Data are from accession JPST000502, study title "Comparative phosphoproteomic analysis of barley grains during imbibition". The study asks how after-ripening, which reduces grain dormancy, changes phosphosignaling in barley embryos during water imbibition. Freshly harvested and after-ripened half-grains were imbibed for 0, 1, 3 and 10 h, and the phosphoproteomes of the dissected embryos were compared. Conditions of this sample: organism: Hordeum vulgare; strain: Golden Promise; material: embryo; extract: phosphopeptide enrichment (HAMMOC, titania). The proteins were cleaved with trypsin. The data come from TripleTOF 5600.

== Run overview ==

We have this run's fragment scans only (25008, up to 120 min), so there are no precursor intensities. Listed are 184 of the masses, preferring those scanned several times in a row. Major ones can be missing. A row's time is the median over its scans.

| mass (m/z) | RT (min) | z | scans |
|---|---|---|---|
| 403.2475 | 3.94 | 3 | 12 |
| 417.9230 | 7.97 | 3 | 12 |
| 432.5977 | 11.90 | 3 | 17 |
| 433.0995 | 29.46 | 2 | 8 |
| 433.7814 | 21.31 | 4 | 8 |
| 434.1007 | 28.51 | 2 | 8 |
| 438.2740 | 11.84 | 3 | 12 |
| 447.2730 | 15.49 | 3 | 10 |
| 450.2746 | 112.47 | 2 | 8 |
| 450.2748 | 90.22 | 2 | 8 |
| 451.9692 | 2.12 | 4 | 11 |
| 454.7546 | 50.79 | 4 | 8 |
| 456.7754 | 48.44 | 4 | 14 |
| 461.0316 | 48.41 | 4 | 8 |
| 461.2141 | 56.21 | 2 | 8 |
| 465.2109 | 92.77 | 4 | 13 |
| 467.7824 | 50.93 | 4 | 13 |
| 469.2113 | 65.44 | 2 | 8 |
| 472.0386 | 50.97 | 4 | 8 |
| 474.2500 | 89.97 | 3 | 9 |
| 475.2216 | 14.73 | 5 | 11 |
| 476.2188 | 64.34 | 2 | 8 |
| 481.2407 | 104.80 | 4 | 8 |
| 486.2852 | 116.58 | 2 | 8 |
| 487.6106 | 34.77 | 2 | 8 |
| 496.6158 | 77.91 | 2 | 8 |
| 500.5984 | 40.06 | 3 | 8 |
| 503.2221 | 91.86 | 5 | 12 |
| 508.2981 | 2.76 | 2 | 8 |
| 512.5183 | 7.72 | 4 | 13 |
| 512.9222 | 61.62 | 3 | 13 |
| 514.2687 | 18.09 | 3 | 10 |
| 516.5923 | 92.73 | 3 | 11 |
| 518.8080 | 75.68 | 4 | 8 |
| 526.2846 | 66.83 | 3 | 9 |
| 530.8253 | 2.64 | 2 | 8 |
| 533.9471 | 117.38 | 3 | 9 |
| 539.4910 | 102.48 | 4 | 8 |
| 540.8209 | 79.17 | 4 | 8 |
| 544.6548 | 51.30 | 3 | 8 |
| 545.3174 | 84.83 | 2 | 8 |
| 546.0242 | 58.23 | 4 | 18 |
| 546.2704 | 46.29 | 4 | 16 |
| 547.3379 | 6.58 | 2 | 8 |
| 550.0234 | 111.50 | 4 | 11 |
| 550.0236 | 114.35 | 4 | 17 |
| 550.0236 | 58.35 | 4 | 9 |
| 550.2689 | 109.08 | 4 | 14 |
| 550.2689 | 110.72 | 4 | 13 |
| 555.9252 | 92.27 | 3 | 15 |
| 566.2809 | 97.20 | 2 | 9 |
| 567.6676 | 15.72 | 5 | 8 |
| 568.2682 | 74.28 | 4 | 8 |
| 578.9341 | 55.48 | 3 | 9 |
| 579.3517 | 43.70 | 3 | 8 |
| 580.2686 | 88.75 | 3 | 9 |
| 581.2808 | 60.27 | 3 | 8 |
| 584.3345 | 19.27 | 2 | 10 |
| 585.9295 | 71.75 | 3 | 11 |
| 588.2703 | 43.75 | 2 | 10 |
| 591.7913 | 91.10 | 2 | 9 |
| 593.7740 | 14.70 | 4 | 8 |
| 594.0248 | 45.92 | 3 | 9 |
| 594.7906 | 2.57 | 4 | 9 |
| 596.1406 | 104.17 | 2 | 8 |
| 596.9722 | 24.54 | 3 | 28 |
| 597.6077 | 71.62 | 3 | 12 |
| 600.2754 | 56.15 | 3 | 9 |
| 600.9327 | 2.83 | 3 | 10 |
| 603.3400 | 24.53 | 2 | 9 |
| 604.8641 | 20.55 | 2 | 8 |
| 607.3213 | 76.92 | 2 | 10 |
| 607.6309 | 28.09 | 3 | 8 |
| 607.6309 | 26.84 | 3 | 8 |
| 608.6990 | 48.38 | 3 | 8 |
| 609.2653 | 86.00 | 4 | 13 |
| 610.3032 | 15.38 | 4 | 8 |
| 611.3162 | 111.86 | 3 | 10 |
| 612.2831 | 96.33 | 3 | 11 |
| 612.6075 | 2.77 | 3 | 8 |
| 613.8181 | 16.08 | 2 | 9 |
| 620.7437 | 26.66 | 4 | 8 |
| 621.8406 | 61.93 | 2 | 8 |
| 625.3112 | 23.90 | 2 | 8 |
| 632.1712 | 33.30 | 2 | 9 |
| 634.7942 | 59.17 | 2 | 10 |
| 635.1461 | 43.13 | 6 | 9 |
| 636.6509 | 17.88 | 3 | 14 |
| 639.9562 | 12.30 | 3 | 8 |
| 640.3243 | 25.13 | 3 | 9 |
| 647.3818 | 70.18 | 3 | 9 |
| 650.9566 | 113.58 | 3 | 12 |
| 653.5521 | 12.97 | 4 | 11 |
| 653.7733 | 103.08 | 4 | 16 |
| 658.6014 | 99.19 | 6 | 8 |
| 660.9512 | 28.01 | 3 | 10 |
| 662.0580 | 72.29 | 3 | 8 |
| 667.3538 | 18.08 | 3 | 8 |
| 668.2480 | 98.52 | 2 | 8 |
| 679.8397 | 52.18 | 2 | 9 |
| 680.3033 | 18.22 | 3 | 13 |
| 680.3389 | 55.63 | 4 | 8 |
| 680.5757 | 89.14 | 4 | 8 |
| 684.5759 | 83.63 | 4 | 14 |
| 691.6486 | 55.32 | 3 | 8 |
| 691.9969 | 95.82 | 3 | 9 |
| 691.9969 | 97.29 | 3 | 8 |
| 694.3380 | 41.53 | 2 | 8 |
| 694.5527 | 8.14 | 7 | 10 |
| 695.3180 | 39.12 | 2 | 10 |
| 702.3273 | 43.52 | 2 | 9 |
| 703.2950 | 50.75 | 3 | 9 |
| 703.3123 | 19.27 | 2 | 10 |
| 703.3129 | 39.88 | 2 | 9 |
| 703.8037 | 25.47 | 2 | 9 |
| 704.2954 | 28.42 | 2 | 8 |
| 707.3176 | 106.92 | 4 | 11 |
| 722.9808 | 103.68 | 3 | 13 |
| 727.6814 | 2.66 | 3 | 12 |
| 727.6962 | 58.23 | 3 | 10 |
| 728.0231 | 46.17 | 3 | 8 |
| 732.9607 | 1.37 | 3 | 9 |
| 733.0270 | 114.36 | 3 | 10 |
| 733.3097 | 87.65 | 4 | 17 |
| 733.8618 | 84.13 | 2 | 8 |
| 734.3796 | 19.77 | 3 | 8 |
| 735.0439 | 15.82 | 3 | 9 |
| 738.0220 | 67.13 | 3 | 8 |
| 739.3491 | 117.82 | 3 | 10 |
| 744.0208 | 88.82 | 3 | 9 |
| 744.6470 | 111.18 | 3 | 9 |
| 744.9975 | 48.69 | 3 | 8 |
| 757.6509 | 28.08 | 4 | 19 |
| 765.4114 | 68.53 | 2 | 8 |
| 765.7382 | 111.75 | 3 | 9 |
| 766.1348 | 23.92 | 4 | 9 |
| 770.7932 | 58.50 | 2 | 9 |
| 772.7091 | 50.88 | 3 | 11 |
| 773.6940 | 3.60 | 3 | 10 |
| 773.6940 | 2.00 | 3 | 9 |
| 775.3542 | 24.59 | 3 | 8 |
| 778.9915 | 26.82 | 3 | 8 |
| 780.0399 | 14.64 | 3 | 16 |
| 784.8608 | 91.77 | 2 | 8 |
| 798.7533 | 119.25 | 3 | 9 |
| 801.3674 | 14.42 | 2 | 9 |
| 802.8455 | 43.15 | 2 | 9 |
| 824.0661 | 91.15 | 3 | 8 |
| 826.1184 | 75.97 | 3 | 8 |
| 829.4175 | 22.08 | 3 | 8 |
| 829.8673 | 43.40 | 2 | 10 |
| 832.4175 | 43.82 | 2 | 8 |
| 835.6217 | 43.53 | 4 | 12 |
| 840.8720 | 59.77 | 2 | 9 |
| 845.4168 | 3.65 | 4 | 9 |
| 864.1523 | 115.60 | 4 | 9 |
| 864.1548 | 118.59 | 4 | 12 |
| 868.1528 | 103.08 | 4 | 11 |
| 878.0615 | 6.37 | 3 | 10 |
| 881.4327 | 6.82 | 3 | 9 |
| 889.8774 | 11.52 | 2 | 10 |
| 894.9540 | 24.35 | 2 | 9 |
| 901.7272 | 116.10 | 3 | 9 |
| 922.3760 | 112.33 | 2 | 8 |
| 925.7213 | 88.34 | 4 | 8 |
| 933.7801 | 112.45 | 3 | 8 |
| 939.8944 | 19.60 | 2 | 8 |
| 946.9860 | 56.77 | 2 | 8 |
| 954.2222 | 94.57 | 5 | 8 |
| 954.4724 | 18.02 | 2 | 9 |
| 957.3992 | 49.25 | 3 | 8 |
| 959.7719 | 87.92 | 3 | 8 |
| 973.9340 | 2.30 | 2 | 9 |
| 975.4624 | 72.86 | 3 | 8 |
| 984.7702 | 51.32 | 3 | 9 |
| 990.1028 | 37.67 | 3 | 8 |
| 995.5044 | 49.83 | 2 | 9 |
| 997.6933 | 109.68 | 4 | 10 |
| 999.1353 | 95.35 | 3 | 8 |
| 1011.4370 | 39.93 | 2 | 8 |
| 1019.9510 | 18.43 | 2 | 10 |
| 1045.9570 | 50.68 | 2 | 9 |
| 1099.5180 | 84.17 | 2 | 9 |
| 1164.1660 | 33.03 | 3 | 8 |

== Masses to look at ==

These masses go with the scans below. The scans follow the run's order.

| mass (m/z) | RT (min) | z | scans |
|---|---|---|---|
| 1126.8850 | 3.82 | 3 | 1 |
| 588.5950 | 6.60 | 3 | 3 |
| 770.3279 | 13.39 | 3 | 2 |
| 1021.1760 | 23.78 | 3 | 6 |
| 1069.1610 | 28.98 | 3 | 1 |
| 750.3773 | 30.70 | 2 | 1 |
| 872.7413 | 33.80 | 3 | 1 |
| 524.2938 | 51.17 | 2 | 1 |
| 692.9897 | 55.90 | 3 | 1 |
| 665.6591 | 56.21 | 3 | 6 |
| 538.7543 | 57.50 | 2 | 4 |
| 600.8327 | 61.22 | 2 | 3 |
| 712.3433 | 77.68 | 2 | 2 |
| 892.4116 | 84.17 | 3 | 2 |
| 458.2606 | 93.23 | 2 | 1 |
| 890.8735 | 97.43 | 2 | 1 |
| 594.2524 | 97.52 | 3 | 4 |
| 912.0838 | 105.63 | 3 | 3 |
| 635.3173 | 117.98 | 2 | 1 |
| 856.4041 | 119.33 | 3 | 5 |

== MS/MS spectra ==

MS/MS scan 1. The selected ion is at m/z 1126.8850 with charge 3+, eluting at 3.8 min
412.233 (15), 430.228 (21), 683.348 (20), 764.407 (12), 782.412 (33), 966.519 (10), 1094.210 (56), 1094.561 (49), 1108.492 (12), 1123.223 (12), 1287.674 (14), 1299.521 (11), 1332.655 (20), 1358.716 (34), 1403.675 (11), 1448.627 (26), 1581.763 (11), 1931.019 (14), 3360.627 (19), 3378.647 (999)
Ions assigned: y4 = 430.228, y14 = 1448.627, b7 = 683.348, b8 +V = 782.412, b13 = 1287.674, b14 +A = 1358.716, b20 = 1931.019, b8-H2O = 764.407, parent-H3PO4^3 = 1094.210, parent = 3378.647
Best hit: KPEDAAAVPVTHAAPAPVHAPAPAAEEVSS(ph)PDAK [45%]; KPEDAAAVPVTHAAPAPVHAPAPAAEEVS(ph)SPDAK [10%]
The site of the modification is ambiguous.

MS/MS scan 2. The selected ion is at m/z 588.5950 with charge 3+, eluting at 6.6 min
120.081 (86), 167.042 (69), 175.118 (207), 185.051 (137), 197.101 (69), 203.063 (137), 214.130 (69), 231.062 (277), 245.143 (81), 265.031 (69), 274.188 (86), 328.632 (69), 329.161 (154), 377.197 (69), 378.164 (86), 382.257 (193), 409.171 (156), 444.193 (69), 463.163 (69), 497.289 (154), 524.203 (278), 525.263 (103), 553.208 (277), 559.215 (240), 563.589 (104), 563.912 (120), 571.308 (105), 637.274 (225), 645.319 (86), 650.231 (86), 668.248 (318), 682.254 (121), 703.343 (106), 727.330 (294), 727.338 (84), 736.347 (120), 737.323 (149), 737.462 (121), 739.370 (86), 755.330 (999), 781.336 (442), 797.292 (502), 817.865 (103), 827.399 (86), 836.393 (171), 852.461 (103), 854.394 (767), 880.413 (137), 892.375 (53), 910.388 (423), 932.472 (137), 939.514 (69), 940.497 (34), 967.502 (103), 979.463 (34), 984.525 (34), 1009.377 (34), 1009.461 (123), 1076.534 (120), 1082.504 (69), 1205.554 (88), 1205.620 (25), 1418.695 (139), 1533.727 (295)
Ions assigned: y1 +R = 175.118, y2 +V = 274.188, y3 +C(gsh) = 682.254, y4 +D = 797.292, y5 +L = 910.388, y6 +V = 1009.461, y8 +PV = 1205.554, y10 +GR = 1418.695, y11 +D = 1533.727, b2 +DD = 231.062, b5 +DGR = 559.215, b6^2 +P = 328.632, b7 +V = 755.330, b7^2 = 378.164, b8 +V = 854.394, b9 +L = 967.502, b10 +D = 1082.504, y5-H2O = 892.375, b7-H2O = 737.323, b8-H2O = 836.393, a2 = 203.063, a7 = 727.338, internal GR = 214.130
Best hit: DDDGRPVVLDC(gsh)VR [90%]

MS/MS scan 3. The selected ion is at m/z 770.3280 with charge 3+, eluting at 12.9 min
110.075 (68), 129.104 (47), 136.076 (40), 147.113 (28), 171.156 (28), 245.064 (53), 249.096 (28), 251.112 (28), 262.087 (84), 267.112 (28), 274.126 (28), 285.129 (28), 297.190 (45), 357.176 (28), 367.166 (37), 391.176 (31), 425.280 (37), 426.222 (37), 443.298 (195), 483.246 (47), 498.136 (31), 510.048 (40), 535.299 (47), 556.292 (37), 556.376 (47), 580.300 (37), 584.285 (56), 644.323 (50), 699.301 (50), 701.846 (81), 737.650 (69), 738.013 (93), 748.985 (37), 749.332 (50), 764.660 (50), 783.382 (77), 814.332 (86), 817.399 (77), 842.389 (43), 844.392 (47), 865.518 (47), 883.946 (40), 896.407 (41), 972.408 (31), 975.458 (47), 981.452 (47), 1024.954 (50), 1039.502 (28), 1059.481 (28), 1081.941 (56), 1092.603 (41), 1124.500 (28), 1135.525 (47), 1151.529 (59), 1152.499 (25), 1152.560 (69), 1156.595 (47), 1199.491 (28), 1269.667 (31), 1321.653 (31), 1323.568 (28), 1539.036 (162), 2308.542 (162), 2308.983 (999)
Ions assigned: y1 +K = 147.113, y4 +PAK = 443.298, y5 +L = 556.376, y8 +TAH = 865.518, y10^2 +GM(ox) = 535.299, y11 +S = 1156.595, y12^2 +M = 644.323, y13^2 +D = 701.846, y14^2 +Y = 783.382, b2 +M(ox)N = 262.087, b19^2 = 1081.941, y1-H2O = 129.104, y12-H2O = 1269.667, y18-H3PO4^2 = 975.458, b2-NH3 = 245.064, parent-NH3^3 = 764.660, parent = 2308.983, imm(Y) = 136.076
Best hit: M(ox)NS(ph)DSIYDMSGM(ox)TAHLPAKK [50%]; M(ox)NSDS(ph)IYDMSGM(ox)TAHLPAKK [35%]; M(ox)NS(ph)DSIYDM(ox)SGMTAHLPAKK [10%]
The site of the modification is ambiguous.

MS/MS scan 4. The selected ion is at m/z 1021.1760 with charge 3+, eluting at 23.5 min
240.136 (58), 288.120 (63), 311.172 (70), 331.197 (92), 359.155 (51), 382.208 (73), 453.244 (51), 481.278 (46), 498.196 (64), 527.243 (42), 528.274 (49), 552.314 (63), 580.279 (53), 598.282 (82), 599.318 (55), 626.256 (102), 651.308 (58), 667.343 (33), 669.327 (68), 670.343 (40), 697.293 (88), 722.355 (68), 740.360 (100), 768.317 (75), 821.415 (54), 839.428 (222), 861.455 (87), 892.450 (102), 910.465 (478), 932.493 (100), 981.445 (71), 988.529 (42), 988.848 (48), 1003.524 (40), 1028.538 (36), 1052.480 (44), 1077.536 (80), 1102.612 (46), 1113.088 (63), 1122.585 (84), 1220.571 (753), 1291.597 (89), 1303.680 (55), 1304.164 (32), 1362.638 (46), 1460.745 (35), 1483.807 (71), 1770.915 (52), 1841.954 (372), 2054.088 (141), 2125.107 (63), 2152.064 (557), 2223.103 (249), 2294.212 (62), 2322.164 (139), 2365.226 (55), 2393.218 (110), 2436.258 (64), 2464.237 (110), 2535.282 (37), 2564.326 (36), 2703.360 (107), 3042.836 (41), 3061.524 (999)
Ions assigned: y3 +PSK = 331.197, y4 +S(ph) = 498.196, y6 +GA = 626.256, y7 +A = 697.293, y8 +A = 768.317, y11 +AAA = 981.445, y12 +A = 1052.480, y14 +PA = 1220.571, y15 +A = 1291.597, y16 +A = 1362.638, y24 = 2152.064, y25 +A = 2223.103, y26 +V = 2322.164, y27 +A = 2393.218, y28 +A = 2464.237, y29 +A = 2535.282, y30^2 +A = 1303.680, y31 +P = 2703.360, b3 +TAD = 288.120, b4 +A = 359.155, b6 +PA = 527.243, b7 +A = 598.282, b8 +A = 669.327, b9 +A = 740.360, b10 +V = 839.428, b11 +A = 910.465, b16 = 1460.745, b20 = 1770.915, b21 +A = 1841.954, b27 = 2294.212, b28 +A = 2365.226, b29 +A = 2436.258, b31 +GA = 2564.326, y6-H3PO4 = 528.274, y7-H3PO4 = 599.318, y8-H3PO4 = 670.343, y14-H3PO4 = 1122.585, y24-H3PO4 = 2054.088, y25-H3PO4 = 2125.107, b7-H2O = 580.279, b8-H2O = 651.308, b9-H2O = 722.355, b10-H2O = 821.415, b11-H2O = 892.450, parent-H3PO4^3 = 988.529, parent = 3061.524, internal APA = 240.136, internal APAA = 311.172, internal PAAAA = 382.208, internal PAAAAA = 453.244, internal PAAAAV = 481.278
Best hit: TADAPAAAAVAPPAREPAAAAPAAAAAAAGAS(ph)PSK [98%]

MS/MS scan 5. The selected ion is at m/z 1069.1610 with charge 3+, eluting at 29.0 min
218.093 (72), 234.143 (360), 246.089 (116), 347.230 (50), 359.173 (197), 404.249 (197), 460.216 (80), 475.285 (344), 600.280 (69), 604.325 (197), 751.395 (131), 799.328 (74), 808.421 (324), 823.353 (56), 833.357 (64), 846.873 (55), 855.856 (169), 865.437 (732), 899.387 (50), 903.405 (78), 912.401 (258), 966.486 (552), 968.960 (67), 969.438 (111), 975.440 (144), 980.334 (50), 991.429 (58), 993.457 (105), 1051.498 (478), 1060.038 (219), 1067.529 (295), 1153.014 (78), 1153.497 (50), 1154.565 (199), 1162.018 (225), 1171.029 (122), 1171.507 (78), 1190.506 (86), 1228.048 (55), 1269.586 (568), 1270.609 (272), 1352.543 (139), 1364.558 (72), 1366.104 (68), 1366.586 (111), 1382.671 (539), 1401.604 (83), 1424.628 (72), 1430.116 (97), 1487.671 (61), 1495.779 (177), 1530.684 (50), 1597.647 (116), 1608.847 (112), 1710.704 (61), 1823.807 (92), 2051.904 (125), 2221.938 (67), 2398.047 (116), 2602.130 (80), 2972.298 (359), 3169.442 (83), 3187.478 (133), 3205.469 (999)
Ions assigned: y2 +SK = 234.143, y3 +I = 347.230, y4 +G = 404.249, y5 +A = 475.285, y6 +E = 604.325, y7 +F = 751.395, y8 +G = 808.421, y9 +G = 865.437, y10 +T = 966.486, y11 +T = 1067.529, y12 +S = 1154.565, y13 +D = 1269.586, y14 +I = 1382.671, y15 +I = 1495.779, y16 +L = 1608.847, b2 +NM = 246.089, b3 +I = 359.173, b4 +T = 460.216, b14 = 1710.704, b15 +I = 1823.807, b17 +ID = 2051.904, b21 = 2398.047, b23 +GF = 2602.130, b27 = 2972.298, b6-H2O = 600.280, b19-H2O = 2221.938, a2 = 218.093, parent = 3205.469
Best hit: NMITGTSQADC(gsh)AVLIIDSTTGGFEAGISK [80%]

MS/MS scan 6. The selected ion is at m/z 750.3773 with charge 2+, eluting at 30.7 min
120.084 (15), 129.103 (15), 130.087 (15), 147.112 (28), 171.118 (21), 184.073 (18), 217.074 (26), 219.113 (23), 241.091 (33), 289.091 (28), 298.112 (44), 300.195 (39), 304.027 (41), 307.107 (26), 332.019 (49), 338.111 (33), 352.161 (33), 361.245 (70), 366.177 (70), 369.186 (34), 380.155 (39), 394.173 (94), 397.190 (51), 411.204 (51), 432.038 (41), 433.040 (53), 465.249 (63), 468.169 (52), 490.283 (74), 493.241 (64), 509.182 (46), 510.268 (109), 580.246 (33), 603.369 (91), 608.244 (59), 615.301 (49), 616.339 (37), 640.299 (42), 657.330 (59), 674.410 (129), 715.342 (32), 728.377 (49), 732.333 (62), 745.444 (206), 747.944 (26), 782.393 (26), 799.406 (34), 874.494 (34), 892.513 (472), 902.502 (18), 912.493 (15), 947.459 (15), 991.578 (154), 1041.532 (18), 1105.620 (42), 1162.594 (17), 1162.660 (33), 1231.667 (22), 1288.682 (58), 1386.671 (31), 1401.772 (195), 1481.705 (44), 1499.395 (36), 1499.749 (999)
Ions assigned: y1 +K = 147.112, y3 +TL = 361.245, y4 +E = 490.283, y5 +L = 603.369, y6 +A = 674.410, y7 +A = 745.444, y8 +F = 892.513, y9 +V = 991.578, y10 +N = 1105.620, y11 +G = 1162.660, y13 +GS(ph) = 1386.671, b3 +IGS(ph) = 338.111, b5 +GN = 509.182, b6 +V = 608.244, y1-H2O = 129.103, y1-NH3 = 130.087, y8-H2O = 874.494, y12-H3PO4 = 1231.667, y12-H3PO4^2 = 616.339, y13-H3PO4 = 1288.682, b5-H3PO4 = 411.204, b6-H3PO4 = 510.268, b7-H3PO4 = 657.330, b8-H3PO4 = 728.377, b9-H3PO4 = 799.406, b10-H3PO4 = 912.493, b11-H3PO4 = 1041.532, a6 = 580.246, parent = 1499.749, internal FA = 219.113, imm(F) = 120.084
Best hit: IGS(ph)GNVFAALETLK [99%]

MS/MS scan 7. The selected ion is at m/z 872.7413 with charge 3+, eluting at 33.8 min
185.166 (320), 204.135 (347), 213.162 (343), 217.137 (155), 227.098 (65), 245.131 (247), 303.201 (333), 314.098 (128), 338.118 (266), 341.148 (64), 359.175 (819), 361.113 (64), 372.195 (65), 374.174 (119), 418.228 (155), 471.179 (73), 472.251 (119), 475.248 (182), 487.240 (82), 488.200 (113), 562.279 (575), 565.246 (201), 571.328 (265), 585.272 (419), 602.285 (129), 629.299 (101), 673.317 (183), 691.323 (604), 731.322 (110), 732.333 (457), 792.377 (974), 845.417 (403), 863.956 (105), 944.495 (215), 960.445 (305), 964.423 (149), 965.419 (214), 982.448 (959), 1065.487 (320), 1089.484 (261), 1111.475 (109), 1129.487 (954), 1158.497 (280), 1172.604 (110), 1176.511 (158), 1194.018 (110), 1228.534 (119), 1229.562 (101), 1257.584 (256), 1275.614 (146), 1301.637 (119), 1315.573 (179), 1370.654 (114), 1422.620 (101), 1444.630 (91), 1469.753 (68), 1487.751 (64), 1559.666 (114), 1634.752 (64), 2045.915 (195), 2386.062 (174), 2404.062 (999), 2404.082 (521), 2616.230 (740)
Ions assigned: y2 +GK = 204.135, y3 +V = 303.201, y4 +D = 418.228, y5 +G = 475.248, y6 +S = 562.279, y7 +E = 691.323, y8 +T = 792.377, y9 +W(kyn) = 982.448, y10 +M(ox) = 1129.487, y10^2 = 565.246, y11 +V = 1228.534, y12 +S = 1315.573, y13 +E = 1444.630, y14 +D = 1559.666, y18 = 2045.915, y21 +PFN = 2404.062, b2 +LV = 213.162, b5 +PFN = 571.328, b8 +PEF = 944.495, b10 +LD = 1172.604, b11 +E = 1301.637, b13 +SV = 1487.751, b14 +M(ox) = 1634.752, y7-H2O = 673.317, y9-H2O = 964.423, y9-NH3 = 965.419, y10-CH4SO = 1065.487, y10-H2O = 1111.475, y21-H2O = 2386.062, y21-NH3^2 = 1194.018, b12-H2O = 1370.654, b13-H2O = 1469.753, a2 = 185.166, parent = 2616.230, internal PF = 245.131, internal M(ox)W(kyn) = 338.118, internal NPE = 341.148, internal PFN = 359.175, internal PEF = 374.174, internal PEFLD = 602.285, internal PEFLDE = 731.322, internal PFNPEF = 732.333
Best hit: LVPFNPEFLDESVM(ox)W(kyn)TESGDVGK [90%]

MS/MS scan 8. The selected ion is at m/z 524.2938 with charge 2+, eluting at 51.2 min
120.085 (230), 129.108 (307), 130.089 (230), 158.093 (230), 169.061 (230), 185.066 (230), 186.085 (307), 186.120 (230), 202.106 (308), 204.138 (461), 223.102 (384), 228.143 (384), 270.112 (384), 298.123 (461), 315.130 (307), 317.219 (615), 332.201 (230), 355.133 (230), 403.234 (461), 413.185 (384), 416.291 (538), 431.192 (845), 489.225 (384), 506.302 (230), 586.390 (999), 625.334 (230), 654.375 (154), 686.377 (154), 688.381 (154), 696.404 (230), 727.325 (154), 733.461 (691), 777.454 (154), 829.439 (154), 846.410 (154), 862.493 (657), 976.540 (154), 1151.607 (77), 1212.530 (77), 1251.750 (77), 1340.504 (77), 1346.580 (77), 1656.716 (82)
Ions assigned: y2 +GK = 204.138, y3 +L = 317.219, y4 +V = 416.291, y6 +GI = 586.390, y7 +F = 733.461, y8 +E = 862.493, y9 +N = 976.540, b2 +AN = 186.085, b3 +E = 315.130, b2-NH3 = 169.061, a2 = 158.093
Best hit: ANEFGIVLGK [99%]

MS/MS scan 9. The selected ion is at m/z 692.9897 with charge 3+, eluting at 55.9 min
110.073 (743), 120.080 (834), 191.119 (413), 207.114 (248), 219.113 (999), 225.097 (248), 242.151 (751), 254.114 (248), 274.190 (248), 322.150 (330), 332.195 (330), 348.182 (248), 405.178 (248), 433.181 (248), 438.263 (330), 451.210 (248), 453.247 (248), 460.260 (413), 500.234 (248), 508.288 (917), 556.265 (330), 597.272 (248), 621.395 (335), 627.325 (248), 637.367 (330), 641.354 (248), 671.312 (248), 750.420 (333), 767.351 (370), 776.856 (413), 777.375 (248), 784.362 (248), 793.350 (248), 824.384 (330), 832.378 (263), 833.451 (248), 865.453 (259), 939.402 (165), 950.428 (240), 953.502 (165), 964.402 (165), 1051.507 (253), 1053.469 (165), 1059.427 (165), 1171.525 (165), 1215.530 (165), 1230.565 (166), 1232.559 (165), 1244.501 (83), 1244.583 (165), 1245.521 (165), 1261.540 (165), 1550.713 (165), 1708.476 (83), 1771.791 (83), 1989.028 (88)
Ions assigned: y2 +VR = 274.190, y4 +AY = 508.288, y6 +EI = 750.420, y7 +D = 865.453, y9 +DA = 1051.507, b2 +AF = 219.113, b3 +L = 332.195, b4 +Q = 460.260, a2 = 191.119, imm(H) = 110.073, imm(F) = 120.080
Best hit: AFLQPS(ph)HYDADEIAYVR at M+2 [45%]; AFLQPSHY(ph)DADEIAYVR at M+2 [25%]
The site of the modification is ambiguous.

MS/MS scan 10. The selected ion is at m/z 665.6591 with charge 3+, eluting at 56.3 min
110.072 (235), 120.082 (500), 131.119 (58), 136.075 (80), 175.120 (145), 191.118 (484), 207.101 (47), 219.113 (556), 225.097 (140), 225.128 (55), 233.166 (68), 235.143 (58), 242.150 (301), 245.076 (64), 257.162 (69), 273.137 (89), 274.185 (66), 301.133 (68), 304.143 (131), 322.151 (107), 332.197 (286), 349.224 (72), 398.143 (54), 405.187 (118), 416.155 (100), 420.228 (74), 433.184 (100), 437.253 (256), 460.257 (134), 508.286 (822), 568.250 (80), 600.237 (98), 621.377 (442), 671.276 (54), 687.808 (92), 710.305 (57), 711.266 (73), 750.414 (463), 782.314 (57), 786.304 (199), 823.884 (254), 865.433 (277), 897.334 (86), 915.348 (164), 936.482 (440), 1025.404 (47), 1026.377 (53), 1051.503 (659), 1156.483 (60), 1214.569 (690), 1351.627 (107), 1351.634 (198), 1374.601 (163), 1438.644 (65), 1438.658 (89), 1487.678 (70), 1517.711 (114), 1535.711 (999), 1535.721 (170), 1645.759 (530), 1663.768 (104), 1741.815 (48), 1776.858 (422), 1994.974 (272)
Ions assigned: y1 +R = 175.120, y2 +V = 274.185, y3 +Y = 437.253, y4 +A = 508.286, y5 +I = 621.377, y6 +E = 750.414, y7 +D = 865.433, y8 +A = 936.482, y9 +D = 1051.503, y10 +Y = 1214.569, y11 +H = 1351.627, y12 +S = 1438.658, y13 +P = 1535.711, y14 +Q = 1663.768, y15 +L = 1776.858, b2 +AF = 219.113, b3 +L = 332.197, b4 +Q = 460.257, b12 = 1374.601, b12^2 = 687.808, b13 +I = 1487.678, y2-NH3 = 257.162, y3-NH3 = 420.228, y13-H2O = 1517.711, y14-H2O = 1645.759, y14-NH3^2 = 823.884, a2 = 191.118, parent = 1994.974, internal SH = 225.097, internal LQ = 242.150, internal DE = 245.076, internal PSH-H2O = 304.143, internal PSH = 322.151, internal HYD = 416.155, internal PSHYD = 600.237, internal PSHYDA = 671.276, imm(H) = 110.072, imm(F) = 120.082, imm(Y) = 136.075
Best hit: AFLQPSHYDADEIAYVR [99%]

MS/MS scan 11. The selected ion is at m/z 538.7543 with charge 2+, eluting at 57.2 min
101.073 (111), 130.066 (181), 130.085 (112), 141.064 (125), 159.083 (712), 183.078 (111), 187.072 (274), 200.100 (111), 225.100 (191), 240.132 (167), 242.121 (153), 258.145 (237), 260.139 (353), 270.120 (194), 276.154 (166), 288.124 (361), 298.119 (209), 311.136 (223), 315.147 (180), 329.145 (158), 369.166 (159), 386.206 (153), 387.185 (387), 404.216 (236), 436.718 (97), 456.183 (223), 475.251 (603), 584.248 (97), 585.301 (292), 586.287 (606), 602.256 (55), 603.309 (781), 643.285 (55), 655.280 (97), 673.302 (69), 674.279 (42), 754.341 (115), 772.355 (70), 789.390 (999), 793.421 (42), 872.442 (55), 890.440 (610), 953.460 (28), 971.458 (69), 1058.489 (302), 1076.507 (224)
Ions assigned: y2 +EK = 276.154, y3 +Q = 404.216, y4 +A = 475.251, y5 +Q = 603.309, y6 +W = 789.390, y7 +T = 890.440, b2 +DA = 187.072, b3 +T = 288.124, b5 +WQ = 602.256, b6 +A = 673.302, y1-NH3 = 130.085, y2-H2O = 258.145, y3-H2O = 386.206, y3-NH3 = 387.185, y5-H2O = 585.301, y5-NH3 = 586.287, y6-NH3 = 772.355, y7-H2O = 872.442, y7-H2O^2 = 436.718, b4-H2O = 456.183, b5-H2O = 584.248, b6-H2O = 655.280, parent = 1076.507, internal AQE-H2O = 311.136, internal WQ = 315.147, internal AQE = 329.145, imm(Q) = 101.073
Best hit: DATWQAQEK [99%]

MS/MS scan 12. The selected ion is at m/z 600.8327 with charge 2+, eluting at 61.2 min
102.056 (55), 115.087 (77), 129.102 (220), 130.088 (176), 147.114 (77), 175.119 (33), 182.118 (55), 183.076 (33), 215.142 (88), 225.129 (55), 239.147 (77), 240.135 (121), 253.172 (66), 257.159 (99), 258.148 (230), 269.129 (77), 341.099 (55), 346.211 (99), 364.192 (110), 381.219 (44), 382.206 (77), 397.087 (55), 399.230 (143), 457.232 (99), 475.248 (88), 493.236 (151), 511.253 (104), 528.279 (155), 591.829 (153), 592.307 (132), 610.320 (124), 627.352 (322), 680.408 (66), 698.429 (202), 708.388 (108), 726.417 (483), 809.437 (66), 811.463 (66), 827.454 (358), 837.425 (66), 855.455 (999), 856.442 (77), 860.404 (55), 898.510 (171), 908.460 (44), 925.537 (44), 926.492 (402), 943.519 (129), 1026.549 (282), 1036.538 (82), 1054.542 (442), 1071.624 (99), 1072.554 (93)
Ions assigned: y1 +K = 147.114, y3 +AQ = 346.211, y4 +E = 475.248, y9 = 1071.624, b3 +ELR = 399.230, b4 +E = 528.279, b5 +V = 627.352, b6 +V = 726.417, b7 +E = 855.455, b8 +A = 926.492, b9 +Q = 1054.542, y1-H2O = 129.102, y1-NH3 = 130.088, y2-H2O = 257.159, y2-NH3 = 258.148, y4-H2O = 457.232, b3-H2O = 381.219, b3-NH3 = 382.206, b4-NH3 = 511.253, b5-NH3 = 610.320, b9-H2O = 1036.538, a1 = 102.056, a2 = 215.142, parent-H2O^2 = 591.829
Best hit: ELREVVEAQK [99%]

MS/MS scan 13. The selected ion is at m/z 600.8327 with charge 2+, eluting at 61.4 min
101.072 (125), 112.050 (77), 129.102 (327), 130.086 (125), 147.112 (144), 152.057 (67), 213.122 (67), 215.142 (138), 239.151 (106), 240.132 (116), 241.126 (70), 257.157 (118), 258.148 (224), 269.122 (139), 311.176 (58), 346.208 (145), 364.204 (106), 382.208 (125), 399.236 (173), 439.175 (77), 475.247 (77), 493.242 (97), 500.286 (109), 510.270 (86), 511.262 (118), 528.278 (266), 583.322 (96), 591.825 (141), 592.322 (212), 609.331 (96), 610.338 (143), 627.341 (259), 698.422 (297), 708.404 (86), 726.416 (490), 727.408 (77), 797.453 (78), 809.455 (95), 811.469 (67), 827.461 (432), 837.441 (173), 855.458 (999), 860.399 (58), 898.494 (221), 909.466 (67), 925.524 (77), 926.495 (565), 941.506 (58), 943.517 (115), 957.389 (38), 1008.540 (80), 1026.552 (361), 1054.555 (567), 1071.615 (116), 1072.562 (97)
The same precursor as scan 12 and at about the same time. Shared peaks include that scan's b6, b7, b8, b9, y1, y3, y4 and y9.
Ions assigned: y1 +K = 147.112, y3 +AQ = 346.208, y4 +E = 475.247, y9 = 1071.615, b3 +ELR = 399.236, b4 +E = 528.278, b5 +V = 627.341, b6 +V = 726.416, b7 +E = 855.458, b8 +A = 926.495, b9 +Q = 1054.555, y1-H2O = 129.102, y1-NH3 = 130.086, y2-NH3 = 258.148, y8-NH3 = 941.506, b3-NH3 = 382.208, b4-H2O = 510.270, b5-H2O = 609.331, b6-H2O = 708.404, b7-H2O = 837.441, b8-NH3 = 909.466, a4 = 500.286, a6 = 698.422, a7 = 827.461, a8 = 898.494, a9 = 1026.552, parent-H2O^2 = 591.825, parent-NH3^2 = 592.322, imm(Q) = 101.072
Best hit: ELREVVEAQK [99%]

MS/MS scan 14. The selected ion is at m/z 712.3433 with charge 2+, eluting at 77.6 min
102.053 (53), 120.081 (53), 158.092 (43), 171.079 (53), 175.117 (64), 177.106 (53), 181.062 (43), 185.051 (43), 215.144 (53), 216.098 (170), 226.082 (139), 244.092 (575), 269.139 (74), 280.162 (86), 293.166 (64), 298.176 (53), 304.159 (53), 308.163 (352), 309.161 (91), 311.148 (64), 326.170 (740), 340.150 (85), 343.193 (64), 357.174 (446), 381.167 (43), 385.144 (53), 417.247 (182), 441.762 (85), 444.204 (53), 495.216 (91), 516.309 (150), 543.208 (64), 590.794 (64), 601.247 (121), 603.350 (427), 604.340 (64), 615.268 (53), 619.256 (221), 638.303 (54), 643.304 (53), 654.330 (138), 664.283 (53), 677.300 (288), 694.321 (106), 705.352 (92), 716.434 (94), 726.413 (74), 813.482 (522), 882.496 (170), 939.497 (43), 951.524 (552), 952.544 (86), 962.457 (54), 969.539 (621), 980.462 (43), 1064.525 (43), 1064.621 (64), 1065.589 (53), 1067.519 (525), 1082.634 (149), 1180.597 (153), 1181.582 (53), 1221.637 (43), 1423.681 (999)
Ions assigned: y1 +R = 175.117, y2 +E = 304.159, y3 +L = 417.247, y4 +V = 516.309, y5 +S = 603.350, y6 +I = 716.434, y7 +P = 813.482, y8 +S(ph) = 980.462, y9 +S = 1067.519, y10 +I = 1180.597, y10^2 = 590.794, b2 +NE = 244.092, b3 +I = 357.174, b4 +S = 444.204, y1-NH3 = 158.092, y8-H3PO4 = 882.496, y8-H2O = 962.457, y8-H3PO4^2 = 441.762, y9-H3PO4 = 969.539, y10-H3PO4 = 1082.634, b2-H2O = 226.082, b3-NH3 = 340.150, a2 = 216.098, parent = 1423.681, internal PIS-H2O = 280.162, internal PIS = 298.176, imm(E) = 102.053
Best hit: NEISS(ph)PISVLER [99%]

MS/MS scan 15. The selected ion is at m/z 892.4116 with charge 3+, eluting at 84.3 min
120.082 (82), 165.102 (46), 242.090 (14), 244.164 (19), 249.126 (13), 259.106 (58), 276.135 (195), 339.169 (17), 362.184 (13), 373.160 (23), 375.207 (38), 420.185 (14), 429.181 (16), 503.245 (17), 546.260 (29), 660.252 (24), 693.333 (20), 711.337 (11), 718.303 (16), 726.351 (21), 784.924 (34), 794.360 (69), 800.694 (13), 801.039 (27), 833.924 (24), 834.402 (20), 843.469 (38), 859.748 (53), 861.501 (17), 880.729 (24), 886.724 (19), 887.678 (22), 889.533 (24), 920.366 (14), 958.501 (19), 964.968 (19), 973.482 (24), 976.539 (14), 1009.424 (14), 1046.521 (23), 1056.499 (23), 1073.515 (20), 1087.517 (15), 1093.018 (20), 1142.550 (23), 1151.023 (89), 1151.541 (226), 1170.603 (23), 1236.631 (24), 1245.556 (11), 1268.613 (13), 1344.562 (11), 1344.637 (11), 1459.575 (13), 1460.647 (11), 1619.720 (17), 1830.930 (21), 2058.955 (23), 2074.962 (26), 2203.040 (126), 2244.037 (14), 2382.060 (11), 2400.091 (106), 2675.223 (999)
Ions assigned: y2 +PK = 244.164, y8 = 1056.499, y18 = 2244.037, y19^2 +G = 1151.023, y20 +V = 2400.091, b2 +FQ = 276.135, b3 +V = 375.207, b9 = 1009.424, b14 = 1619.720, y7-H3PO4 = 843.469, y8-H3PO4 = 958.501, y10-H3PO4 = 1170.603, y13-H3PO4^2 = 784.924, y15-H3PO4 = 1830.930, y16-H3PO4^2 = 973.482, y17-H3PO4 = 2074.962, y18-H3PO4^2 = 1073.515, y19-H3PO4 = 2203.040, y20-H2O = 2382.060, y20-H3PO4^2 = 1151.541, b2-NH3 = 259.106, parent-H3PO4^3 = 859.748, parent-NH3^3 = 886.724, parent = 2675.223, imm(F) = 120.082
Best hit: FQVGAEDFDERIPDDFVRQS(ph)PK [99%]

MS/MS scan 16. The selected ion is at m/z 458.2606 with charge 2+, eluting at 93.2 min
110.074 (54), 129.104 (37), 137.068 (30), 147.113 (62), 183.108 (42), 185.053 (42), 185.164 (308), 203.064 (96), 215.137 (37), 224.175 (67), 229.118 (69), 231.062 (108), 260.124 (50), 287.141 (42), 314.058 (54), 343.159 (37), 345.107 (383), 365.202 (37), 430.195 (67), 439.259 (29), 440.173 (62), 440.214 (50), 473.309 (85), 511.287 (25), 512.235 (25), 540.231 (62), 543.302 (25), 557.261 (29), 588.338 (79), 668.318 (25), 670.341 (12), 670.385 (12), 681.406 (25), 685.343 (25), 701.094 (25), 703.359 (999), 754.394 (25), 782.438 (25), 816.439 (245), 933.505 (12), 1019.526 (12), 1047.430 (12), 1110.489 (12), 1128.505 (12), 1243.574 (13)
Ions assigned: y1 +K = 147.113, y4 +NLV = 473.309, y5 +D = 588.338, y6 +D = 703.359, y7 +I = 816.439, b5 = 557.261, b6 +L = 670.341, y1-H2O = 129.104, y6-H2O = 685.343, b5-NH3 = 540.231, a2 = 185.164, internal ID = 229.118, internal DD = 231.062, internal DNL = 343.159, internal DDN = 345.107
Best hit: VIDDNLVK [99%]

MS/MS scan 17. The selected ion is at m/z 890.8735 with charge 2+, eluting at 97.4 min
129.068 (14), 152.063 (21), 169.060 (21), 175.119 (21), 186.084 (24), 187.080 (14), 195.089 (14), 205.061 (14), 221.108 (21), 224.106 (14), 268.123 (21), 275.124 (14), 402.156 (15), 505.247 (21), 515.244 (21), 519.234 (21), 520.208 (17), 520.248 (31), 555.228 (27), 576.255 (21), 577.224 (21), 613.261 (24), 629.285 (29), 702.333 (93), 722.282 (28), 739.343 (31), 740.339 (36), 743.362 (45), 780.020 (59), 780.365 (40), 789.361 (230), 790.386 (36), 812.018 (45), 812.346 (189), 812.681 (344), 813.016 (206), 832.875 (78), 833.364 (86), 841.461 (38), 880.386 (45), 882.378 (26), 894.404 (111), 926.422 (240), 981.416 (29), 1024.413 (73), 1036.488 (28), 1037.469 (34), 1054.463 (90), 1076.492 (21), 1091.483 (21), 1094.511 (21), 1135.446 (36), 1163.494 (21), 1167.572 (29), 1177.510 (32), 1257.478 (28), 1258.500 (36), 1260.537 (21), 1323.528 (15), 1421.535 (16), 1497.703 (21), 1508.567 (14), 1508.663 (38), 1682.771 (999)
Ions assigned: y1 +R = 175.119, y8 = 1024.413, b2 +GQ = 186.084, b4 +ES = 402.156, b6 +NL = 629.285, b8 +QH = 894.404, b9 +S = 981.416, b10 +L = 1094.511, b12 +S(ph)C(cam) = 1421.535, y6-H3PO4 = 702.333, y7-H3PO4 = 789.361, y8-H3PO4 = 926.422, y9-H3PO4 = 1054.463, y9-NH3 = 1135.446, y10-H3PO4 = 1167.572, y13-H3PO4 = 1497.703, b2-NH3 = 169.060, b7-H2O = 739.343, b10-H2O = 1076.492, b14-H3PO4 = 1508.663, parent-NH3^2 = 882.378
Best hit: GQESNLQHSLS(ph)C(cam)NAR [50%]; GQESNIQHSLS(ph)C(cam)NAR [50%]
The sequence fits with Ile and with Leu.

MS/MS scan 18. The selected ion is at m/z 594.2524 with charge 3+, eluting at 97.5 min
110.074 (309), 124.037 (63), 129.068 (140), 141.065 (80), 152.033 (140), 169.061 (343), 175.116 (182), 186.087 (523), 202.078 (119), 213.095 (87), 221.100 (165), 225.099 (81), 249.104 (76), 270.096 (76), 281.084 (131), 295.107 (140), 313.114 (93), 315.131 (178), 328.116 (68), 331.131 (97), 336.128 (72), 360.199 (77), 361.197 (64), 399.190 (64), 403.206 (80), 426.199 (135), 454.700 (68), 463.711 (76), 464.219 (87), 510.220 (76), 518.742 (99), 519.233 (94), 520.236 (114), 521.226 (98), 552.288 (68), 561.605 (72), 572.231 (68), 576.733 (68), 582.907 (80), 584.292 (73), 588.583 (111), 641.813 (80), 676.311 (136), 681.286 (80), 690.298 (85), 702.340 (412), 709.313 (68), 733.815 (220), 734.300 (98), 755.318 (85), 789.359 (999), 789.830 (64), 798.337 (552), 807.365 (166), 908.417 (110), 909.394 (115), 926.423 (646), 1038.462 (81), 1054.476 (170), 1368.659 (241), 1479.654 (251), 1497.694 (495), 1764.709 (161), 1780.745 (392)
Ions assigned: y1 +R = 175.116, y3 +NA = 360.199, y4 +C(cam) = 520.236, y9^2 = 576.733, y11^2 +NL = 690.298, y12^2 +S = 733.815, y13^2 +E = 798.337, b2 +GQ = 186.087, b3 +E = 315.131, y6-H3PO4 = 702.340, y7-H3PO4 = 789.359, y8-H3PO4 = 926.423, y8-H3PO4^2 = 463.711, y9-H3PO4 = 1054.476, y10-H3PO4^2 = 584.292, y11-H2O^2 = 681.286, y12-H3PO4 = 1368.659, y13-H3PO4 = 1497.694, y13-NH3^2 = 789.830, b2-NH3 = 169.061, parent-NH3^3 = 588.583, parent = 1780.745, internal HS = 225.099, imm(H) = 110.074
Best hit: GQESNLQHSLS(ph)C(cam)NAR [90%]

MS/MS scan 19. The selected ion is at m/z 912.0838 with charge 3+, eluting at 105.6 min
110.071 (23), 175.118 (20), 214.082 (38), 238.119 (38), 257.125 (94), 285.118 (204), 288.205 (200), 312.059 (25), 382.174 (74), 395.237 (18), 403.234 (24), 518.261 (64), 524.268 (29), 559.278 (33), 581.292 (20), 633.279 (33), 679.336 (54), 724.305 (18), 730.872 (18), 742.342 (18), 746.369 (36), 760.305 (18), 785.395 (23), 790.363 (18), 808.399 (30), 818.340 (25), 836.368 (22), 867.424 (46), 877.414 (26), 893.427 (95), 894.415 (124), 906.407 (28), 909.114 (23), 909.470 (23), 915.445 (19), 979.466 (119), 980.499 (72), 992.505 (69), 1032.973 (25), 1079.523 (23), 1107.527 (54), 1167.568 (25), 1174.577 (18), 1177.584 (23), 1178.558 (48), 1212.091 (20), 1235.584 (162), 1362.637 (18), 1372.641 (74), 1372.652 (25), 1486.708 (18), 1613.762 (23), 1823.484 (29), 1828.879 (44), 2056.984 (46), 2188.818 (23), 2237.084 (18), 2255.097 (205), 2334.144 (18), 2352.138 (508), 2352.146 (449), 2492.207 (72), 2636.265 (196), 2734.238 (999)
Ions assigned: y1 +R = 175.118, y2 +L = 288.205, y3 +D = 403.234, y4 +D = 518.261, y5 +D = 633.279, y6 +L = 746.369, y7 +F = 893.427, y8 +V = 992.505, y9 +D = 1107.527, y10 +A = 1178.558, y11 +G = 1235.584, y12 +H = 1372.652, y15 +GAL = 1613.762, y18 +GSA = 1828.879, y19^2 +E = 979.466, y20 +V = 2056.984, y21^2 +T = 1079.523, y22 +P = 2255.097, y23 +P = 2352.146, y24^2 +A = 1212.091, b3 +S(ph)GS = 312.059, y17-H2O^2 = 877.414, y22-H2O = 2237.084, y23-H2O = 2334.144, y23-H2O^2 = 1167.568, y25-H2O = 2492.207, b3-H3PO4 = 214.082, b4-H3PO4 = 285.118, b5-H3PO4 = 382.174, b8-H3PO4 = 679.336, b9-H3PO4 = 808.399, parent-NH3^3 = 906.407, parent = 2734.238, internal PPTVE = 524.268, internal PPTVEG = 581.292, imm(H) = 110.071
Best hit: S(ph)GSAPPTVEGSAGALHGADVFLDDDLR [60%]; SGS(ph)APPTVEGSAGALHGADVFLDDDLR [40%]
The site of the modification is ambiguous.

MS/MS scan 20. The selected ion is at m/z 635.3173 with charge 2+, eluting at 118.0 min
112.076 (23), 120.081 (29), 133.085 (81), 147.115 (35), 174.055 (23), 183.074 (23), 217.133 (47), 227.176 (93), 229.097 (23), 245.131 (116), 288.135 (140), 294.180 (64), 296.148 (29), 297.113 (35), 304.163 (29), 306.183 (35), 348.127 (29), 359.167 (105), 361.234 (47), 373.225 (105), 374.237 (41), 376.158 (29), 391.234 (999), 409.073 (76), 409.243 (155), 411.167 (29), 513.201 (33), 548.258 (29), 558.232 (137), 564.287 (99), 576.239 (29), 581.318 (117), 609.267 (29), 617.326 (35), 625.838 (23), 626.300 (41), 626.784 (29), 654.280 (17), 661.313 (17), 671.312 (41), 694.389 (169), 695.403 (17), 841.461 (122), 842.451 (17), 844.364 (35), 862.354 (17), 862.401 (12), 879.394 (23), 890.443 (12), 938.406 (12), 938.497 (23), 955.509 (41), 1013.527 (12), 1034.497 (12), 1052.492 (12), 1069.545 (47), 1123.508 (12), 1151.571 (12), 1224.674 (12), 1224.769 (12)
Ions assigned: y1 +K = 147.115, y2 +F = 294.180, y3 +P = 391.234, y4 +W(kyn) = 581.318, y5 +L = 694.389, y6 +F = 841.461, y7 +N = 955.509, y8 +N = 1069.545, b5 = 576.239, b7 +LW(kyn) = 879.394, b9 +PF = 1123.508, y3-H2O = 373.225, y4-NH3 = 564.287, b2-H2O = 183.074, b4-H2O = 411.167, b5-H2O = 558.232, b6-H2O = 671.312, parent-H2O^2 = 626.300, internal W(kyn)P = 288.135, internal LW(kyn) = 304.163, imm(F) = 120.081
Best hit: EANNFLW(kyn)PFK [90%]

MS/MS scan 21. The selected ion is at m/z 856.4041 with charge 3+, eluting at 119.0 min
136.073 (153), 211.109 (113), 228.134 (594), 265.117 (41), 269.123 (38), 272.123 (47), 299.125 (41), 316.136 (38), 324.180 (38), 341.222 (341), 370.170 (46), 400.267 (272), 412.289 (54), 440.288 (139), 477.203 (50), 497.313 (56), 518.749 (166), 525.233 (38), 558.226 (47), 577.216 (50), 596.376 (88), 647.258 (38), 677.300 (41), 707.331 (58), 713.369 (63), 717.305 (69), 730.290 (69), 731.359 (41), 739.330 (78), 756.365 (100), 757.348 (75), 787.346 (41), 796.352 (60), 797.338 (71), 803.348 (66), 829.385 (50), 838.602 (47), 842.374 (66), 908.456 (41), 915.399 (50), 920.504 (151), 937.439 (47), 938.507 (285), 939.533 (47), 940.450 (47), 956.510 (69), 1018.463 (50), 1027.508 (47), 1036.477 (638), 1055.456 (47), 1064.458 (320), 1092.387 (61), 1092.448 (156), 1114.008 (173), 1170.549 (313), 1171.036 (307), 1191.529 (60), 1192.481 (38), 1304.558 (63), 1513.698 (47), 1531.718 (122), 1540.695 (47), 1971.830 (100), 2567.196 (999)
Ions assigned: y3 +PRK = 400.267, y7 = 842.374, y9 +PP = 1036.477, y9^2 = 518.749, y15 = 1540.695, y20 = 1971.830, y22^2 +GV = 1064.458, y23^2 +V = 1114.008, y24^2 +L = 1170.549, b2 +VQ = 228.134, b3 +L = 341.222, b4 +V = 440.288, b5 +G = 497.313, b6 +V = 596.376, b10 = 956.510, b17 = 1531.718, y9-H2O = 1018.463, y16-H2O^2 = 797.338, y20-H3PO4^2 = 937.439, y22-H2O^2 = 1055.456, b2-NH3 = 211.109, b10-H2O = 938.507, b17-H2O = 1513.698, a4 = 412.289, parent = 2567.196, internal GVD = 272.123
Best hit: VQLVGVDSSAAGSASSDPPSSST(ph)PRK [55%]; VQLVGVDSSAAGSASSDPPSSS(ph)TPRK [15%]; VQLVGVDSSAAGSASSDPPSS(ph)STPRK [10%]; VQLVGVDSSAAGSASSDPPS(ph)SSTPRK [10%]
The site of the modification is ambiguous.

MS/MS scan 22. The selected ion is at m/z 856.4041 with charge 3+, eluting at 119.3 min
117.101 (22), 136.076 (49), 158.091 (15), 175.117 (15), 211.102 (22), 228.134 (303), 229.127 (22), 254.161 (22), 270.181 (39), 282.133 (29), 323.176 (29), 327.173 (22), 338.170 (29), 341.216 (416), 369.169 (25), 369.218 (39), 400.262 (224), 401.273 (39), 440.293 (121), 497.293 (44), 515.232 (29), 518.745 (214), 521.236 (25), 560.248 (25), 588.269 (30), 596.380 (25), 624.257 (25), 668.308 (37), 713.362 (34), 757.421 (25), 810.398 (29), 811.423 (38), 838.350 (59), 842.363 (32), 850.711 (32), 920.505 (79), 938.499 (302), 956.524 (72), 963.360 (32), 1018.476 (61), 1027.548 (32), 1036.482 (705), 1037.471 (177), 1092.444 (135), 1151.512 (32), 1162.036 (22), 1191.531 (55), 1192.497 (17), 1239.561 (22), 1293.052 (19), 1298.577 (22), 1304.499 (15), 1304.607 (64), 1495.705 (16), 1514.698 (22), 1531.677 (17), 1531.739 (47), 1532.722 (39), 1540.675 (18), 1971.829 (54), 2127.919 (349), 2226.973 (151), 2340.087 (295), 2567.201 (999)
Ions assigned: y3 +PRK = 400.262, y5 +ST(ph) = 668.308, y7 +SS = 842.363, y9 +PP = 1036.482, y9^2 = 518.745, y10 +D = 1151.512, y15 = 1540.675, y20 = 1971.829, y22 +GV = 2127.919, y23 +V = 2226.973, y24 +L = 2340.087, b2 +VQ = 228.134, b3 +L = 341.216, b4 +V = 440.293, b6 +GV = 596.380, b11 = 1027.548, b17 = 1531.739, y4-H2O^2 = 282.133, y6-H2O^2 = 369.169, y9-H2O = 1018.476, y24-NH3^2 = 1162.036, b10-H2O = 938.499, b17-NH3 = 1514.698, parent = 2567.201, internal PR = 254.161, internal LVG = 270.181
Best hit: VQLVGVDSSAAGSASSDPPSSST(ph)PRK [70%]; VQLVGVDSSAAGSASSDPPSSS(ph)TPRK [15%]
The site of the modification is ambiguous.

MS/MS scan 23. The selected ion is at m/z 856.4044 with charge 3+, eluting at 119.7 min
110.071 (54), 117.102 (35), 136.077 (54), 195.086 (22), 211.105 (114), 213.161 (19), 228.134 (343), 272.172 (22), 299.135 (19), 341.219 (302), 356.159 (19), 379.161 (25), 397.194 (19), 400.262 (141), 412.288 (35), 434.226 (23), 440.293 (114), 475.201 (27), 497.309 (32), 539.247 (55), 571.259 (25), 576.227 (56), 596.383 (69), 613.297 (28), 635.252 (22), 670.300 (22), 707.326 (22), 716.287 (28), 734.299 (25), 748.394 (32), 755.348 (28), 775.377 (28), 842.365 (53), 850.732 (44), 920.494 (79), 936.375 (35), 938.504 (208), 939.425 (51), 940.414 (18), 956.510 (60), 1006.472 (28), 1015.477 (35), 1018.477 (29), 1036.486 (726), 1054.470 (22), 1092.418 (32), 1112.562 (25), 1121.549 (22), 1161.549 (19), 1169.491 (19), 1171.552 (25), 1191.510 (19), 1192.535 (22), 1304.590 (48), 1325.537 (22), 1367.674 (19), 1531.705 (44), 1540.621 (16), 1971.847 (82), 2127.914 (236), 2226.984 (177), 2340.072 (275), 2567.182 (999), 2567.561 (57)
Ions assigned: y3 +PRK = 400.262, y6 +SST(ph) = 755.348, y7 +S = 842.365, y8 +P = 939.425, y9 +P = 1036.486, y20 = 1971.847, y22 +GV = 2127.914, y23 +V = 2226.984, y24 +L = 2340.072, b2 +VQ = 228.134, b3 +L = 341.219, b4 +V = 440.293, b5 +G = 497.309, b6 +V = 596.383, b10 = 956.510, b17 = 1531.705, y9-H2O = 1018.477, y22-H3PO4^2 = 1015.477, y24-H3PO4^2 = 1121.549, y24-H2O^2 = 1161.549, b2-NH3 = 211.105, b10-H2O = 938.504, parent-NH3^3 = 850.732, internal LV = 213.161
Best hit: VQLVGVDSSAAGSASSDPPSSST(ph)PRK [65%]; VQLVGVDSSAAGSASSDPPSSS(ph)TPRK [10%]; VQLVGVDSSAAGSASSDPPSS(ph)STPRK [10%]
The site of the modification is ambiguous.

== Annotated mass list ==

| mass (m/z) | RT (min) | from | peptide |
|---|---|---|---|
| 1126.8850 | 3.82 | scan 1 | KPEDAAAVPVTHAAPAPVHAPAPAAEEVSS(ph)PDAK (only a guess) |
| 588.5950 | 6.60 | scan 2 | DDDGRPVVLDC(gsh)VR |
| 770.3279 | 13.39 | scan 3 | M(ox)NS(ph)DSIYDMSGM(ox)TAHLPAKK (site uncertain) |
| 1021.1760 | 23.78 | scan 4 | TADAPAAAAVAPPAREPAAAAPAAAAAAAGAS(ph)PSK |
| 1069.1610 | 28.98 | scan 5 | NMITGTSQADC(gsh)AVLIIDSTTGGFEAGISK (uncertain) |
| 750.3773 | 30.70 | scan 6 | IGS(ph)GNVFAALETLK |
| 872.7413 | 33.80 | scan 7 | LVPFNPEFLDESVM(ox)W(kyn)TESGDVGK |
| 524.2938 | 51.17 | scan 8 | ANEFGIVLGK |
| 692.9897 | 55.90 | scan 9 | AFLQPS(ph)HYDADEIAYVR at M+2 (only a guess) |
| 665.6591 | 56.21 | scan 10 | AFLQPSHYDADEIAYVR |
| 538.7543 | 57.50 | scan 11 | DATWQAQEK |
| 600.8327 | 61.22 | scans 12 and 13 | ELREVVEAQK |
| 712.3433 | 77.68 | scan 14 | NEISS(ph)PISVLER |
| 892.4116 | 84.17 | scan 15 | FQVGAEDFDERIPDDFVRQS(ph)PK |
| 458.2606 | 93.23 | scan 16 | VIDDNLVK |
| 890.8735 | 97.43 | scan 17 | GQESNLQHSLS(ph)C(cam)NAR (I or L uncertain) |
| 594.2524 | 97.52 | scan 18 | GQESNLQHSLS(ph)C(cam)NAR |
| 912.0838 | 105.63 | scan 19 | S(ph)GSAPPTVEGSAGALHGADVFLDDDLR (site uncertain) |
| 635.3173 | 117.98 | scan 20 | EANNFLW(kyn)PFK |
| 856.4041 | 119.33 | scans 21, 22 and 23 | VQLVGVDSSAAGSASSDPPSSST(ph)PRK (site uncertain) |